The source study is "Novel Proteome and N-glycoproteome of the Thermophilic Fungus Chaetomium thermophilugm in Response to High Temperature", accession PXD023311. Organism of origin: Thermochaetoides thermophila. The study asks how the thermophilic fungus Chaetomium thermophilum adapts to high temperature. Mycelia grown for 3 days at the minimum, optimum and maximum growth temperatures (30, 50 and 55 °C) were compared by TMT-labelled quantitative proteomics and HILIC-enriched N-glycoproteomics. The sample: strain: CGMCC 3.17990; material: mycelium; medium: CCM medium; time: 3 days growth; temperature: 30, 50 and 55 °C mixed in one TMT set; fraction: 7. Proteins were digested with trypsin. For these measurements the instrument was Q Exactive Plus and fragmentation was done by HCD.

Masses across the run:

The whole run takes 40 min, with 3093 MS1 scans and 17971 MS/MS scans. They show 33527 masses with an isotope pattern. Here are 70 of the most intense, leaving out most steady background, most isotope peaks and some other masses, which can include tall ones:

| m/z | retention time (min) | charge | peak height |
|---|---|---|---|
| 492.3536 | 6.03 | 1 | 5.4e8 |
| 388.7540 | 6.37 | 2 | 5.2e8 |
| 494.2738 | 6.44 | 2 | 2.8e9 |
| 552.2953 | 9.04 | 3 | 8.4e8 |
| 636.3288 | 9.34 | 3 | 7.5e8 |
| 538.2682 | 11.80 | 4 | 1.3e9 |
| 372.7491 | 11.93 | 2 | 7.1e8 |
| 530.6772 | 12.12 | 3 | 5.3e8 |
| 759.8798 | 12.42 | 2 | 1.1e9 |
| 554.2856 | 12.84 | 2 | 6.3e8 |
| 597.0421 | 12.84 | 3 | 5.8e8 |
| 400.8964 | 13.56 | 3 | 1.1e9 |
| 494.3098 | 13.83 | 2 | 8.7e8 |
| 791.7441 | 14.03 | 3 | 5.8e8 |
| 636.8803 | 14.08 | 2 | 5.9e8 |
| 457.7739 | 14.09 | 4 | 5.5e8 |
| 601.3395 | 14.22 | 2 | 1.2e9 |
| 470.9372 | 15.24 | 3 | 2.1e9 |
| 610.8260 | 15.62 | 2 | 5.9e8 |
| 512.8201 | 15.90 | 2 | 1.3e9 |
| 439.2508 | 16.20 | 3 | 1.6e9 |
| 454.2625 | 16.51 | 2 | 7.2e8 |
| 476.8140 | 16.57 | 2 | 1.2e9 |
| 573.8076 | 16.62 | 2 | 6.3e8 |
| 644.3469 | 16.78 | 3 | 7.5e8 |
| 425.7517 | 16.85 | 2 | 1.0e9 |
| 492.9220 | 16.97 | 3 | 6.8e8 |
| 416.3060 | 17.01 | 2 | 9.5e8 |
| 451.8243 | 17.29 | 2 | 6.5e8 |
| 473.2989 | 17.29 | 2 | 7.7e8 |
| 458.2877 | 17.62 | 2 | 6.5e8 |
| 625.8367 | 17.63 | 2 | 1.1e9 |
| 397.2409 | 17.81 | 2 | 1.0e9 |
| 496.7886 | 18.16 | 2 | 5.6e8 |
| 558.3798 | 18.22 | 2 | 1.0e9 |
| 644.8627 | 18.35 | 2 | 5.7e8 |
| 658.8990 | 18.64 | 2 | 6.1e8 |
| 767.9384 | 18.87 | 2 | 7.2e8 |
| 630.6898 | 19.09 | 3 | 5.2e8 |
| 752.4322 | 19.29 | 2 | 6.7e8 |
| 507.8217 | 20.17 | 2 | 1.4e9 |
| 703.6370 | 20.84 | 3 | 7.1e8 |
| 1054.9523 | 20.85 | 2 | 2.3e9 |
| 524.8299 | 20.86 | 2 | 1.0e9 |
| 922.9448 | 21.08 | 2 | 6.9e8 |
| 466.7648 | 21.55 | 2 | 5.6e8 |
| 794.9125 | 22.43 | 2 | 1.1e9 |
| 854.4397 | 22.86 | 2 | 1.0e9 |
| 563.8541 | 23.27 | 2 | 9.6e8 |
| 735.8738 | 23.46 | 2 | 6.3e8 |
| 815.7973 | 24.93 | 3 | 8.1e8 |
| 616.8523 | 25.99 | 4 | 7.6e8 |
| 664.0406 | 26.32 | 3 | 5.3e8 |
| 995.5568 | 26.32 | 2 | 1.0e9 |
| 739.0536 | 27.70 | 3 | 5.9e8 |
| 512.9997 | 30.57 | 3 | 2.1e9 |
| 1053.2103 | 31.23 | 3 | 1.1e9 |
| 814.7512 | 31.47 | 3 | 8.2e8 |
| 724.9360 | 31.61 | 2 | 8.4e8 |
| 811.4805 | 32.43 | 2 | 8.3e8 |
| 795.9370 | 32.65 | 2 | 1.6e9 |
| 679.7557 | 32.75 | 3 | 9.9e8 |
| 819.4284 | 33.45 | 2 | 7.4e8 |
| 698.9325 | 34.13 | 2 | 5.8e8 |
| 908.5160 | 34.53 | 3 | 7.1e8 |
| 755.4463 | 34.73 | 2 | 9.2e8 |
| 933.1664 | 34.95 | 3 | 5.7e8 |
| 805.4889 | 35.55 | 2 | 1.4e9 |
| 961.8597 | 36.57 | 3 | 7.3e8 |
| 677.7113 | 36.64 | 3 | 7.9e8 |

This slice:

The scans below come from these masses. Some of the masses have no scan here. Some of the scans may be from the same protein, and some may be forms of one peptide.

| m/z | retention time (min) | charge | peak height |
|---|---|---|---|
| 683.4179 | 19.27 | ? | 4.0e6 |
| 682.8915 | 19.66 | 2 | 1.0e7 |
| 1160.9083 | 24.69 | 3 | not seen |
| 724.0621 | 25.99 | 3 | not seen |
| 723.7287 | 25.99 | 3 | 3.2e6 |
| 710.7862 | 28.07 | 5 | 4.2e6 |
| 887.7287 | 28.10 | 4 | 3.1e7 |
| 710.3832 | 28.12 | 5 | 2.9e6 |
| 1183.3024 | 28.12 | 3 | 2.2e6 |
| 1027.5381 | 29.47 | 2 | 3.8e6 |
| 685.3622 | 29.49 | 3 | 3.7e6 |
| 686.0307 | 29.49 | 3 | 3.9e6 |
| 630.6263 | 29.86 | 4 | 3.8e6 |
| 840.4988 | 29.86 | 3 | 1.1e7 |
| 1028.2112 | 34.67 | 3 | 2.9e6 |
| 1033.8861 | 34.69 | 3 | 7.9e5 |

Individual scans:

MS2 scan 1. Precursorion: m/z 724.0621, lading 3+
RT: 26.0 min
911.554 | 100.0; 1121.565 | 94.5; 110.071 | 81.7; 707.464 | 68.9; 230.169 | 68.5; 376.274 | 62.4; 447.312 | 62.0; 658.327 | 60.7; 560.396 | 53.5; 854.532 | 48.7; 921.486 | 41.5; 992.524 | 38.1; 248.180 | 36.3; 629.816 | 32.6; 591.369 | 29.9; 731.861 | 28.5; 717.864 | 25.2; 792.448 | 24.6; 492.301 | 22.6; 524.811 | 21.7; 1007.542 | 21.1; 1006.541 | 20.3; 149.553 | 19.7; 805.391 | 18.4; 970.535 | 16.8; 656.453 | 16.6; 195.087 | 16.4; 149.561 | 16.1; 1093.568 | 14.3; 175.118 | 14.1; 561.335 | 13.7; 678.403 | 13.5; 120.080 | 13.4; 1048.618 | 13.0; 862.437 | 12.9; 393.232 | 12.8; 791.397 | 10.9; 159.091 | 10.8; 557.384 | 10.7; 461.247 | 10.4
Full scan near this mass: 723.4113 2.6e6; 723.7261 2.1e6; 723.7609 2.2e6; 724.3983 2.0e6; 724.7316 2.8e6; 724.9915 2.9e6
Peak labels: y1 +K(+229.16) (376.274), y2 +A (447.312), y3 +L (560.396), y4 +F (707.464), y5 +F (854.532), y6 +G (911.554), y7 +H (1048.618), y7++ (524.811), b1 +(+229.16)-Y (393.232), b2 +V (492.301), b3 +V (591.369), b4 +S (678.403), b5 +N (792.448), b6 +E (921.486), b7 +A (992.524), b8 +E (1121.565), b9++ +H (629.816), b10++ +G (658.327), b11++ +F (731.861), b12++ +F (805.391), a8 (1093.568), int HG (195.087), imm H (110.071), imm F (120.080), whole tag (230.169)
Likeliest peptide: (+229.16)-YVVSNEAEHGFFLAK(+229.16) via the M+1 peak (0.99)
Protein: Ubiquitin-like modifier-activating enzyme ATG7 (CTHT_0052280, G0SDM2, Chaetomium thermophilum)

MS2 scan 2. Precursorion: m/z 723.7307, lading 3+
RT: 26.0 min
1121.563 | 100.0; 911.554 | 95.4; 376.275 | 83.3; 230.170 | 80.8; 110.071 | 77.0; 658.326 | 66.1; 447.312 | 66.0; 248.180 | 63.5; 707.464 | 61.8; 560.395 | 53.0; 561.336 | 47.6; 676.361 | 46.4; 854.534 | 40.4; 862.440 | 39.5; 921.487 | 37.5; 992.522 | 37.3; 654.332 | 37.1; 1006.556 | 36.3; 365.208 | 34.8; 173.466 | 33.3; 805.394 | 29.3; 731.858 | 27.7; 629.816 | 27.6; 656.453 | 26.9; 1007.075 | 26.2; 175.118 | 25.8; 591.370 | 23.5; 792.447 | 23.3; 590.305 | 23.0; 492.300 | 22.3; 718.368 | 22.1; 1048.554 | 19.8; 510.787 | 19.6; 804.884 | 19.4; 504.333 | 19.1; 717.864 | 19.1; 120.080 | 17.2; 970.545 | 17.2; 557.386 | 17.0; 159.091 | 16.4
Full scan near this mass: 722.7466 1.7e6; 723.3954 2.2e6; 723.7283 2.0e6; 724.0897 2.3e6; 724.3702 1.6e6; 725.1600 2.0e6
Peak labels: y1 +K(+229.16) (376.275), y2 +A (447.312), y3 +L (560.395), y4 +F (707.464), y5 +F (854.534), y6 +G (911.554), b2 +(+229.16)-YV (492.300), b3 +V (591.370), b5 +SN (792.447), b6 +E (921.487), b7 +A (992.522), b8 +E (1121.563), b9++ +H (629.816), b10++ +G (658.326), b11++ +F (731.858), b12++ +F (805.394), imm H (110.071), imm F (120.080), whole tag (230.170)
Likeliest peptide: (+229.16)-YVVSNEAEHGFFLAK(+229.16) (0.99)
Protein: Ubiquitin-like modifier-activating enzyme ATG7 (CTHT_0052280, G0SDM2, Chaetomium thermophilum)

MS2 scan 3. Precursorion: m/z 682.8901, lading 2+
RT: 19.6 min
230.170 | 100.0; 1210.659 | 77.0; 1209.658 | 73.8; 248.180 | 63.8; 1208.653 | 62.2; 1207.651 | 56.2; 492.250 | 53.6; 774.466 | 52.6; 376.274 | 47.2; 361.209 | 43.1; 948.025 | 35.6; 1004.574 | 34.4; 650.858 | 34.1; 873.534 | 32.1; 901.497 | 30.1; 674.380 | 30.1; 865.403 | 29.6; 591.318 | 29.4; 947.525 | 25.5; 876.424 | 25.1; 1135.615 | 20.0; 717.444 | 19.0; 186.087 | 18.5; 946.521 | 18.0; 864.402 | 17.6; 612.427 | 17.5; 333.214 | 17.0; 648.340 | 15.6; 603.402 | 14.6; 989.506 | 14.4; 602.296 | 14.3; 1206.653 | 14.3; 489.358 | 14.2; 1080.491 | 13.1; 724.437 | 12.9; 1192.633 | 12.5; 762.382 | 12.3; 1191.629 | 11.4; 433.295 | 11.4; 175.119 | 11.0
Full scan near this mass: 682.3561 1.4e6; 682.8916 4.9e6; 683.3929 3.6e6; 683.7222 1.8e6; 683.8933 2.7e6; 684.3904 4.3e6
Peak labels: y1 +K(+229.16) (376.274), y2 +L (489.358), y3 +N (603.402), y4 +N (717.444), y5 +G (774.466), y6 +V (873.534), y7 +M (1004.574), b1 +(+229.16)-M (361.209), b2 +M (492.250), b3 +V (591.318), b4 +G (648.340), b5 +N (762.382), b6 +N (876.424), b7 +L (989.506), a1 (333.214), prec-NH3++ (674.380), whole tag (230.170)
Likeliest peptide: (+229.16)-MMVGNNLK(+229.16) (0.99)
Protein: Calcineurin subunit B (CTHT_0067720, G0SGV6, Chaetomium thermophilum)

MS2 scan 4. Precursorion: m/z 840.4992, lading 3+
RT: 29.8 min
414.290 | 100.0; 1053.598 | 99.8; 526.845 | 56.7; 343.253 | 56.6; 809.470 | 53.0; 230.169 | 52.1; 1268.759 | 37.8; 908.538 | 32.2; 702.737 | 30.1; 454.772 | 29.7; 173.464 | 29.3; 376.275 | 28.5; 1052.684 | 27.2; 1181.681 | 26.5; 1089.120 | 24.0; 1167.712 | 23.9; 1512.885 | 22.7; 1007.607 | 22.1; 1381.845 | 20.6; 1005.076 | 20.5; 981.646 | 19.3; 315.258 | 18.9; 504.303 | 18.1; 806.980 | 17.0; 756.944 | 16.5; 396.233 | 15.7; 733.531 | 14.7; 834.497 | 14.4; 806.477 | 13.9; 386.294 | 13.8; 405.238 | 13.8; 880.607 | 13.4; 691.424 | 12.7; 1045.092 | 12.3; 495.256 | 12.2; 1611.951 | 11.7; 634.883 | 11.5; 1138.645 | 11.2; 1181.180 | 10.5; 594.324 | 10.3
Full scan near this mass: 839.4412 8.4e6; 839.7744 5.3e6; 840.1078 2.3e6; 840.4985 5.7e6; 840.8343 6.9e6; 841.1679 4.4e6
Peak labels: y1 +K(+229.16) (376.275), y2 +K(+229.16) (733.531), y3 +F (880.607), y4 +T (981.646), y5 +A (1052.684), y5++ (526.845), y6 +D (1167.712), y7 +T (1268.759), y7++ (634.883), y8 +L (1381.845), y8++ (691.424), y9 +M (1512.885), y9++ (756.944), y10 +V (1611.951), y10++ (806.477), y14++ (1005.076), y15++ +P (1053.598), y15+++ (702.737), y16++ +A (1089.120), b1 +(+229.16)-L (343.253), b2 +A (414.290), b6 (809.470), b7 +V (908.538), b8 +V (1007.607), b9 +M (1138.645), y15-NH3++ (1045.092), a1 (315.258), a2 (386.294), prec-H2O+++ (834.497), int PPSNV (495.256), int PPSNVV (594.324), whole tag (230.169), y10++ iso1 (806.980)
Likeliest peptide: (+229.16)-LAPPSNVVMLTDATFK(+229.16)K(+229.16) (0.99)
Protein: protein disulfide-isomerase (CTHT_0065740, G0SGB6, Chaetomium thermophilum)

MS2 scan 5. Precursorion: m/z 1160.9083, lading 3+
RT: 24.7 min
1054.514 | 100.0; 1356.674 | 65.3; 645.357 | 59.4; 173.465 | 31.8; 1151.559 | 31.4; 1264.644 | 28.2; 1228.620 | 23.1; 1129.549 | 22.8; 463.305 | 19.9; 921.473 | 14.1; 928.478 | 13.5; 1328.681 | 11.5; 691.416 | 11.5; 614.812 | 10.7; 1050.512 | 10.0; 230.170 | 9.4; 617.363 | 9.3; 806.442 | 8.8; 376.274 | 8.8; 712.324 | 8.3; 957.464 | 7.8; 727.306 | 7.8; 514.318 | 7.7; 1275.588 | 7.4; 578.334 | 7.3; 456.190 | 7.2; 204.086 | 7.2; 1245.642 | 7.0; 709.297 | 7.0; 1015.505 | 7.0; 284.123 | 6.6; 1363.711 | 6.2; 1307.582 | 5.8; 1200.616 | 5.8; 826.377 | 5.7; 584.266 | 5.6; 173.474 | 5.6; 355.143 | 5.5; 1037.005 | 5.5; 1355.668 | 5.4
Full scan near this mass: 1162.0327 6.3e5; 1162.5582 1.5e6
Peak labels: y1 +K(+229.16) (376.274), y2 +S (463.305), y3 +D (578.334), y4 +L (691.416), y5 +D (806.442), y6 +D (921.473), y7 +E (1050.512), y8 +T (1151.559), y9 +I (1264.644), y10 +V (1363.711), y15++ (957.464), b4 (514.318), b5 +M (645.357), b8 +PGE (928.478), b9 +S (1015.505), b10 +N (1129.549), b11 +V (1228.620), b12 +Q (1356.674), a5 (617.363), a11 (1200.616), a12 (1328.681), int PGE (284.123), int PGESNV (584.266), whole tag (230.170)
Likeliest peptide: (+229.16)-VAGGMPGESNVQP(+15.99)PC(+57.02)TSTTVITEDDLDSK(+229.16) via the M+1 peak (0.45); or (+229.16)-VAGGMPGESNVQPP(+15.99)C(+57.02)TSTTVITEDDLDSK(+229.16) via the M+1 peak (0.45)
Protein: Serine/threonine-protein phosphatase (CTHT_0002040, G0RZ82, Chaetomium thermophilum)

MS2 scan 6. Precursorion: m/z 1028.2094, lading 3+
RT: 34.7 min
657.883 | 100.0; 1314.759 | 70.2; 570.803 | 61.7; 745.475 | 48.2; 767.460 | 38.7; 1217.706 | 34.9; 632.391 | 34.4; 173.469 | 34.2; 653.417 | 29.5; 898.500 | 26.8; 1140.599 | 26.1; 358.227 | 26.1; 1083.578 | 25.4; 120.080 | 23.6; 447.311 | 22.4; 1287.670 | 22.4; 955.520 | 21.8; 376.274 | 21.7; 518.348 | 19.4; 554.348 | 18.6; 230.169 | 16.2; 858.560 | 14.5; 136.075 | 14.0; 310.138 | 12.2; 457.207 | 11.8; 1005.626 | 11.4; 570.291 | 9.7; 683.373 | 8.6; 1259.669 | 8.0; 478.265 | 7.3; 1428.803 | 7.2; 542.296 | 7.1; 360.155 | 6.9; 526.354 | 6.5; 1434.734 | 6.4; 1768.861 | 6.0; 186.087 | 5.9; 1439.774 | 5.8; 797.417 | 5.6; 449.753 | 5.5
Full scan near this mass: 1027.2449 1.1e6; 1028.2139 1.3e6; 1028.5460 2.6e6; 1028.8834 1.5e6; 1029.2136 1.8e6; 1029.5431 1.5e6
Peak labels: y1 +K(+229.16) (376.274), y2 +A (447.311), y3 +A (518.348), y4 +N (632.391), y5 +L (745.475), y6 +I (858.560), y7 +F (1005.626), y9 +PD (1217.706), y10 +P (1314.759), y10++ (657.883), y11 +N (1428.803), b1 +(+229.16)-Q (358.227), b3 +PV (554.348), b4 +V (653.417), b5 +N (767.460), b6 +M (898.500), b7 +G (955.520), b8 +Q (1083.578), b9 +G (1140.599), b10 +F (1287.670), b11 +F (1434.734), b14 +GYN (1768.861), a3 (526.354), a10 (1259.669), int GQ (186.087), int PPD (310.138), int PDF (360.155), int PPDF (457.207), int PPDFI (570.291), int PPDFIL (683.373), imm F (120.080), imm Y (136.075), whole tag (230.169)
Likeliest peptide: (+229.16)-QPVVNMGQGFFGYNPPDFILNAAK(+229.16) (0.99)
Protein: Aminotransferase-like protein (CTHT_0001820, G0RZ61, Chaetomium thermophilum)

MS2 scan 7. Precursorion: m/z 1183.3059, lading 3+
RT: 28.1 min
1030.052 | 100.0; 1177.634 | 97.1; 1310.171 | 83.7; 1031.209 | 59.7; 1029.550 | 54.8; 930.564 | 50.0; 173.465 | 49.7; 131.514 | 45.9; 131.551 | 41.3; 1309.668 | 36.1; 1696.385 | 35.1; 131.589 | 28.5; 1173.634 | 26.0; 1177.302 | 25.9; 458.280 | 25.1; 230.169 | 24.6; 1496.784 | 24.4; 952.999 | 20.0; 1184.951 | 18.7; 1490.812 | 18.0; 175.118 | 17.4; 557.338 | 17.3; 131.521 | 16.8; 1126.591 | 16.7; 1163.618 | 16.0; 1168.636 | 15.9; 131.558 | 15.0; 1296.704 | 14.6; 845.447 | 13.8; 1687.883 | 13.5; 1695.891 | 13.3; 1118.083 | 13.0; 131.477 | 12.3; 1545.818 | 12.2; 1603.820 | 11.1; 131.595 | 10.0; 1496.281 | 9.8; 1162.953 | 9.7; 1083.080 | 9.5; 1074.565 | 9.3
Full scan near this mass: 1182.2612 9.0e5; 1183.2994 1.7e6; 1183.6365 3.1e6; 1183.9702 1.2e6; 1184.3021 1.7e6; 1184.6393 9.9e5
Peak labels: y1 +R (175.118), y5 (557.338), y8 +SSN (845.447), y18++ (1029.550), y24++ (1309.668), y26++ +K(+229.16)D (1545.818), b2 +(+229.16)-LD (458.280), b4 +K(+229.16)D (930.564), b10 (1490.812), b13++ +REE (952.999), b15++ +FL (1083.080), b16++ +S (1126.591), b23++ (1496.281), b15-NH3++ (1074.565), b16-NH3++ (1118.083), prec-H2O+++ (1177.302), prec-NH3+++ (1177.634), whole tag (230.169), y18++ iso1 (1030.052), y24++ iso1 (1310.171), b23++ iso1 (1496.784)
Likeliest peptide: (+229.16)-LDK(+229.16)DSSGTIDREEFLSLPQISSNPLATR (0.90)
Protein: Calcineurin subunit B (CTHT_0067720, G0SGV6, Chaetomium thermophilum)

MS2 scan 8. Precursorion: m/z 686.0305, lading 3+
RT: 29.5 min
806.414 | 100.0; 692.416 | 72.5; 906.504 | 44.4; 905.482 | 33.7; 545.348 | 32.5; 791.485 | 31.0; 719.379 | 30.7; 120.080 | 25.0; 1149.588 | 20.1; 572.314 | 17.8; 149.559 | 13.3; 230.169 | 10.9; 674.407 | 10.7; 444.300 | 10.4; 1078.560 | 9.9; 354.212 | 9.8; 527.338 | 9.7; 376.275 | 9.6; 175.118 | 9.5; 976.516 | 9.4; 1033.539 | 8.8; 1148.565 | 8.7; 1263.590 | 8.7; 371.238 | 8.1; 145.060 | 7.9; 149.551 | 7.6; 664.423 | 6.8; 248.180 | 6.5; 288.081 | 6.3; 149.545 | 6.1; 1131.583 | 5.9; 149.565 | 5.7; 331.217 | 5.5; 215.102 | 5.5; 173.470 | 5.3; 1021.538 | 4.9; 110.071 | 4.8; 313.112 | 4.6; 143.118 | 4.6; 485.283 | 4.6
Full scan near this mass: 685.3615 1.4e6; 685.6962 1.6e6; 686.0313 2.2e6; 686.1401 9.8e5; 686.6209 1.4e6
Peak labels: y1 +R (175.118), y3 +PV (371.238), y4 +N (485.283), y5 +S (572.314), y6 +F (719.379), y7 +S (806.414), y8 +V (905.482), y9 +A (976.516), y10 +G (1033.539), y11 +N(+0.98) (1148.565), y12 +D (1263.590), b1 +(+229.16)-T (331.217), b2 +I (444.300), b3 +T (545.348), b4 +F (692.416), b5 +V (791.485), b6 +D (906.504), b7 +N(+0.98) (1021.538), b8 +G (1078.560), b9 +A (1149.588), y3-NH3 (354.212), b3-H2O (527.338), b4-H2O (674.407), b9-H2O (1131.583), a4 (664.423), int VD (215.102), int DN(+0.98)G (288.081), imm F (120.080), whole tag (230.169)
Likeliest peptide: (+229.16)-TITFVDN(+0.98)GAVSFSNPVR via the M+2 peak (0.90)
Protein: Ubiquitin-like modifier-activating enzyme ATG7 (CTHT_0052280, G0SDM2, Chaetomium thermophilum)

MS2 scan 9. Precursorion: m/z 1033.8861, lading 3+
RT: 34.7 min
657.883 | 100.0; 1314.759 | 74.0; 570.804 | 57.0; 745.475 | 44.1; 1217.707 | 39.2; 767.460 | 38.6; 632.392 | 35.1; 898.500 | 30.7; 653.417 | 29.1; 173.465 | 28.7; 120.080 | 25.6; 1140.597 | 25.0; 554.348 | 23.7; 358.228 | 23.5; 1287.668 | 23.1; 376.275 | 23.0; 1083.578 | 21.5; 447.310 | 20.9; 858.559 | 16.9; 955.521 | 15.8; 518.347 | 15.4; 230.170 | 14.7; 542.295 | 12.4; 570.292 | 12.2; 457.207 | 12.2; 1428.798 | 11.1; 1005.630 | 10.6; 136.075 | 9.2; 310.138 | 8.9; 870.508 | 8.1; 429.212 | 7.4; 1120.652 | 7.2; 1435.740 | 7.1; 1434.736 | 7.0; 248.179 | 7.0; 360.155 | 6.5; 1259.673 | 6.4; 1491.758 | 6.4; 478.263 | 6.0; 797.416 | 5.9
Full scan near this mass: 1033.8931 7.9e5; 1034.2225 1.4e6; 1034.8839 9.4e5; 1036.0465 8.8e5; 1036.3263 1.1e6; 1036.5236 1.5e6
Peak labels: y1 +K(+229.16) (376.275), y2 +A (447.310), y3 +A (518.347), y4 +N (632.392), y5 +L (745.475), y6 +I (858.559), y7 +F (1005.630), y8 +D (1120.652), y9 +P (1217.707), b1 +(+229.16)-Q (358.228), b3 +PV (554.348), b4 +V (653.417), b5 +N (767.460), b6 +M (898.500), b7 +G (955.521), b8 +Q (1083.578), b9 +G (1140.597), b10 +F (1287.668), b11 +F (1434.736), b12 +G (1491.758), a6 (870.508), a10 (1259.673), int PDF (360.155), imm F (120.080), imm Y (136.075), whole tag (230.170), b11 iso1 (1435.740)
Likeliest peptide: (+229.16)-QPVVNMGQGFFGYNP(+15.99)PDFILNAAK(+229.16) via the M+1 peak (0.90)
Protein: Aminotransferase-like protein (CTHT_0001820, G0RZ61, Chaetomium thermophilum)

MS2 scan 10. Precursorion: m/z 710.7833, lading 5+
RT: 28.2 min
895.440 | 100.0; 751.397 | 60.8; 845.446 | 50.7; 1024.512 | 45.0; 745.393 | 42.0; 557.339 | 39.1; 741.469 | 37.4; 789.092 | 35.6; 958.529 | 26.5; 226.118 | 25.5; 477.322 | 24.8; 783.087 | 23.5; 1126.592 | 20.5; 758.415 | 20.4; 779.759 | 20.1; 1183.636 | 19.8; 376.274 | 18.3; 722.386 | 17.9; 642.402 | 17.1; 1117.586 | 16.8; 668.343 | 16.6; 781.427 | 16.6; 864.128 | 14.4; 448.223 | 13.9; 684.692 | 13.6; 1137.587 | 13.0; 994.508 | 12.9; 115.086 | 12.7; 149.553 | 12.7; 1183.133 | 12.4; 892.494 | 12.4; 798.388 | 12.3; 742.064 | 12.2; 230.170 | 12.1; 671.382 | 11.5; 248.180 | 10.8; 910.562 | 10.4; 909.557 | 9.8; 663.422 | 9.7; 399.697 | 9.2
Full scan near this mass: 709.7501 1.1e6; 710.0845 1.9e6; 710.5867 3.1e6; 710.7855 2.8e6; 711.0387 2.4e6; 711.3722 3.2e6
Peak labels: y5 (557.339), y6 +N (671.382), y7 +S (758.415), y8 +S (845.446), y9 +I (958.529), y11 +PQ (1183.636), b14+++ (684.692), b15+++ +L (722.386), b16++ +S (1126.592), b16+++ (751.397), b17++ +L (1183.133), b17+++ (789.092), b19+++ +PQ (864.128), b16-H2O++ (1117.586), whole tag (230.170)
Likeliest peptide: (+229.16)-LDK(+229.16)DSSGTIDREEFLSLPQISSNPLATR via the M+2 peak (0.90)
Protein: Calcineurin subunit B (CTHT_0067720, G0SGV6, Chaetomium thermophilum)

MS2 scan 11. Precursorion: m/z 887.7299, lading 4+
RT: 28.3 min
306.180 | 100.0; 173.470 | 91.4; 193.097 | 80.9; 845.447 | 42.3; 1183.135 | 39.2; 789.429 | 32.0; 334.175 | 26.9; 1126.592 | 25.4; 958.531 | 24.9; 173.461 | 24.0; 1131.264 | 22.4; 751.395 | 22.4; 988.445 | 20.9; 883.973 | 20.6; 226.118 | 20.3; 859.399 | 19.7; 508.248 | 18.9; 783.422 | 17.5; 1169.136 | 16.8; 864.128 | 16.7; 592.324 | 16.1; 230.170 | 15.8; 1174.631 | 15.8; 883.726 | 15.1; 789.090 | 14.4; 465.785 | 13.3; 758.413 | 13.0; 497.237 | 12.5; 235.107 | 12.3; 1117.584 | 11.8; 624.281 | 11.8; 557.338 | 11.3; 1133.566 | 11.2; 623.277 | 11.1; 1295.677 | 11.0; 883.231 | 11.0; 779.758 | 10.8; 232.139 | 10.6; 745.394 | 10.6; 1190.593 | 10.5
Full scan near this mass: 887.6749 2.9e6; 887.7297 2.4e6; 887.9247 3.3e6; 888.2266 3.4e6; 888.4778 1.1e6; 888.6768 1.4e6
Same neutral mass as scan 7, in a different charge state and at about the same time. The peaks in common include scan 7's b16++, y5 and y8.
Peak labels: y5 (557.338), y7 +SN (758.413), y8 +S (845.447), y9 +I (958.531), y11++ +PQ (592.324), b4++ (465.785), b16++ (1126.592), b16+++ (751.395), b17++ +L (1183.135), b17+++ (789.090), b19++ +PQ (1295.677), b19+++ (864.128), b16-H2O++ (1117.584), prec-H2O++++ (883.231), whole tag (230.170), b17+++ iso1 (789.429)
Likeliest peptide: (+229.16)-LDK(+229.16)DSSGTIDREEFLSLPQISSNPLATR (0.90)
Protein: Calcineurin subunit B (CTHT_0067720, G0SGV6, Chaetomium thermophilum)

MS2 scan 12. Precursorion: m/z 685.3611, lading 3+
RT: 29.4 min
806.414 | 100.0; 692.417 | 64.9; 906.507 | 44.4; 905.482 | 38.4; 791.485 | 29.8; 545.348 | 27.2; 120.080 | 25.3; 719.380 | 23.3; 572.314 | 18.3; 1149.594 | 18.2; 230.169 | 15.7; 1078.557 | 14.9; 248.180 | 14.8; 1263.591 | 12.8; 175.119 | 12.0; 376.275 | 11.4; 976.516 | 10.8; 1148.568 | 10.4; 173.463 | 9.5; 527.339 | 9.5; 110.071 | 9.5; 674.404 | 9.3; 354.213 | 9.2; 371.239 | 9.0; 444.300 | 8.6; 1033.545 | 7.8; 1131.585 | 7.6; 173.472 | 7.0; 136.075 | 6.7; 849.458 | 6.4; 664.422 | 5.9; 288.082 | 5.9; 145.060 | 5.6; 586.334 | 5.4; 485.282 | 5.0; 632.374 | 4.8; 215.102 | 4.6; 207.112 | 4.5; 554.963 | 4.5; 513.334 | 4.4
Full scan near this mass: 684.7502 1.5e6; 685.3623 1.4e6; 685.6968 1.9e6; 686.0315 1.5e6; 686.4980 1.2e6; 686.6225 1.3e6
Peak labels: y1 +R (175.119), y3 +PV (371.239), y4 +N (485.282), y5 +S (572.314), y6 +F (719.380), y7 +S (806.414), y8 +V (905.482), y9 +A (976.516), y10 +G (1033.545), y11 +N(+0.98) (1148.568), y12 +D (1263.591), b2 +(+229.16)-TI (444.300), b3 +T (545.348), b4 +F (692.417), b5 +V (791.485), b6 +D (906.507), b8 +N(+0.98)G (1078.557), b9 +A (1149.594), y3-NH3 (354.213), b3-H2O (527.339), b4-H2O (674.404), b9-H2O (1131.585), a4 (664.422), int VD (215.102), int DN(+0.98)G (288.082), imm F (120.080), whole tag (230.169)
Likeliest peptide: (+229.16)-TITFVDN(+0.98)GAVSFSNPVR (0.98)
Protein: Ubiquitin-like modifier-activating enzyme ATG7 (CTHT_0052280, G0SDM2, Chaetomium thermophilum)

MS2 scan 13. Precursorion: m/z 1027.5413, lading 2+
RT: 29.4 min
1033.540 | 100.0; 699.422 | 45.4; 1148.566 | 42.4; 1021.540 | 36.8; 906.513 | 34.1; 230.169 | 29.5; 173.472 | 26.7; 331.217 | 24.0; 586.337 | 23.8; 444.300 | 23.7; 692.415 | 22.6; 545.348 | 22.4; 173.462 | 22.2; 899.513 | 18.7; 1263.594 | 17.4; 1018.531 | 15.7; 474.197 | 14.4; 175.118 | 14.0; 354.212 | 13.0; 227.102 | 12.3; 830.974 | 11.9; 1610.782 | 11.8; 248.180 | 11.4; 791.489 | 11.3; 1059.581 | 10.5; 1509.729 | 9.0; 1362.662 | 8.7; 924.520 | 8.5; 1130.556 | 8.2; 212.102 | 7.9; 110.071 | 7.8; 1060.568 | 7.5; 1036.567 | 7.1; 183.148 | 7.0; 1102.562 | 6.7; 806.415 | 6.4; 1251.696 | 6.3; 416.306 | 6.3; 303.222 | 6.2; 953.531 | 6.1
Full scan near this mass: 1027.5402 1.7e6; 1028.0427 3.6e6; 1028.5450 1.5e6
Same neutral mass as scan 12, at another charge and at about the same time. The peaks in common include that scan's b4, b5, b6, y1, y7, y10, y11 and y12.
Peak labels: y1 +R (175.118), y7 (806.415), y10 +GAV (1033.540), y11 +N(+0.98) (1148.566), y12 +D (1263.594), y13 +V (1362.662), y14 +F (1509.729), y15 +T (1610.782), b1 +(+229.16)-T (331.217), b2 +I (444.300), b3 +T (545.348), b4 +F (692.415), b5 +V (791.489), b6 +D (906.513), b7 +N(+0.98) (1021.540), y3-NH3 (354.212), y11-H2O (1130.556), a1 (303.222), a2 (416.306), prec-H2O++ (1018.531), int NP (212.102), whole tag (230.169)
Likeliest peptide: (+229.16)-TITFVDN(+0.98)GAVSFSNPVR (0.99)
Protein: Ubiquitin-like modifier-activating enzyme ATG7 (CTHT_0052280, G0SDM2, Chaetomium thermophilum)

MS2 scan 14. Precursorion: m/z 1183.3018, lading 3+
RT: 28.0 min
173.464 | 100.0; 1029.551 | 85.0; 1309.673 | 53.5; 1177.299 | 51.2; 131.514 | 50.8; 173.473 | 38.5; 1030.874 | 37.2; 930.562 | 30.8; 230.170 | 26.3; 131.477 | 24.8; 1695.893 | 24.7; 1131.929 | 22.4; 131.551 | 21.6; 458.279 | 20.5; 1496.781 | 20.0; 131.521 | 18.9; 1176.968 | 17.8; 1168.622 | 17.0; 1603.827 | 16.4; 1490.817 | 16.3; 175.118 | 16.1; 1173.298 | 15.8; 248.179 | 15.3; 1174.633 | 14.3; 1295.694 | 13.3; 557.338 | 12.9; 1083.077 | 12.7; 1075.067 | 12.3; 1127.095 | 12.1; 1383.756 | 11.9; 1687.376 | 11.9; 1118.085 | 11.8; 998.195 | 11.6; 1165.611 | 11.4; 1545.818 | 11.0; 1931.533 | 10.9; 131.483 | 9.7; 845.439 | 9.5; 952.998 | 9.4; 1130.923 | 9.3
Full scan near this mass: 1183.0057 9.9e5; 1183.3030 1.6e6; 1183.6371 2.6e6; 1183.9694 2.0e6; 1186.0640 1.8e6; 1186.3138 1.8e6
Same neutral mass as scan 11, at another charge and at about the same time. Recurring here: that scan's b19++, y5 and y8.
Peak labels: y1 +R (175.118), y5 (557.338), y8 +SSN (845.439), y13 (1383.756), y18++ (1029.551), y24++ (1309.673), y26++ +K(+229.16)D (1545.818), y26+++ (1030.874), b2 +(+229.16)-LD (458.279), b4 +K(+229.16)D (930.562), b10 (1490.817), b13++ +REE (952.998), b15++ +FL (1083.077), b19++ (1295.694), b27++ (1687.376), b16-NH3++ (1118.085), b17-NH3++ (1174.633), prec-H2O+++ (1177.299), whole tag (230.170)
Likeliest peptide: (+229.16)-LDK(+229.16)DSSGTIDREEFLSLPQISSNPLATR (0.90)
Protein: Calcineurin subunit B (CTHT_0067720, G0SGV6, Chaetomium thermophilum)

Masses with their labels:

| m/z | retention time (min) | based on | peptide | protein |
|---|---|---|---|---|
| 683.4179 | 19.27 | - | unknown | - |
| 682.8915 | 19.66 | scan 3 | (+229.16)-MMVGNNLK(+229.16) | Calcineurin subunit B (G0SGV6) |
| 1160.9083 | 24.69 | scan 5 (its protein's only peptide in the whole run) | (+229.16)-VAGGMPGESNVQP(+15.99)PC(+57.02)TSTTVITEDDLDSK(+229.16) via the M+1 peak (site uncertain) | Serine/threonine-protein phosphatase (G0RZ82) (rests on one peptide) |
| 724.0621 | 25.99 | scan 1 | (+229.16)-YVVSNEAEHGFFLAK(+229.16) via the M+1 peak | Ubiquitin-like modifier-activating enzyme ATG7 (G0SDM2) |
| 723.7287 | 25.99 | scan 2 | (+229.16)-YVVSNEAEHGFFLAK(+229.16) | Ubiquitin-like modifier-activating enzyme ATG7 (G0SDM2) |
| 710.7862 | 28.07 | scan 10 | (+229.16)-LDK(+229.16)DSSGTIDREEFLSLPQISSNPLATR via the M+2 peak | Calcineurin subunit B (G0SGV6) |
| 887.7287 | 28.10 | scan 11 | (+229.16)-LDK(+229.16)DSSGTIDREEFLSLPQISSNPLATR | Calcineurin subunit B (G0SGV6) |
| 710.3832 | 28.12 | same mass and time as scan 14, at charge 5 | (+229.16)-LDK(+229.16)DSSGTIDREEFLSLPQISSNPLATR | Calcineurin subunit B (G0SGV6) |
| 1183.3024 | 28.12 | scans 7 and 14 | (+229.16)-LDK(+229.16)DSSGTIDREEFLSLPQISSNPLATR | Calcineurin subunit B (G0SGV6) |
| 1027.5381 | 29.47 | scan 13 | (+229.16)-TITFVDN(+0.98)GAVSFSNPVR | Ubiquitin-like modifier-activating enzyme ATG7 (G0SDM2) |
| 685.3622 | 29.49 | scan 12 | (+229.16)-TITFVDN(+0.98)GAVSFSNPVR | Ubiquitin-like modifier-activating enzyme ATG7 (G0SDM2) |
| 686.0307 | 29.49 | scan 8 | (+229.16)-TITFVDN(+0.98)GAVSFSNPVR via the M+2 peak | Ubiquitin-like modifier-activating enzyme ATG7 (G0SDM2) |
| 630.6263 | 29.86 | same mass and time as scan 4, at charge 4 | (+229.16)-LAPPSNVVMLTDATFK(+229.16)K(+229.16) | protein disulfide-isomerase (G0SGB6) |
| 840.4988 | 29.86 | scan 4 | (+229.16)-LAPPSNVVMLTDATFK(+229.16)K(+229.16) | protein disulfide-isomerase (G0SGB6) |
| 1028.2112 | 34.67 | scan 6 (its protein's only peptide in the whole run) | (+229.16)-QPVVNMGQGFFGYNPPDFILNAAK(+229.16) | Aminotransferase-like protein (G0RZ61) (rests on one peptide) |
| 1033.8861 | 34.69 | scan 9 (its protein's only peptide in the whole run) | (+229.16)-QPVVNMGQGFFGYNP(+15.99)PDFILNAAK(+229.16) via the M+1 peak | Aminotransferase-like protein (G0RZ61) (rests on one peptide) |

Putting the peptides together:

- Scans 1, 2, 8, 12 and 13: 2 peptides of Ubiquitin-like modifier-activating enzyme ATG7 (CTHT_0052280, G0SDM2, Chaetomium thermophilum). These scans cover residues 177-191 and 389-405 of its 699 residues.
- Scans 3, 7, 10, 11 and 14: 2 peptides of Calcineurin subunit B (CTHT_0067720, G0SGV6, Chaetomium thermophilum). These scans cover residues 33-60 and 121-128 of its 174 residues.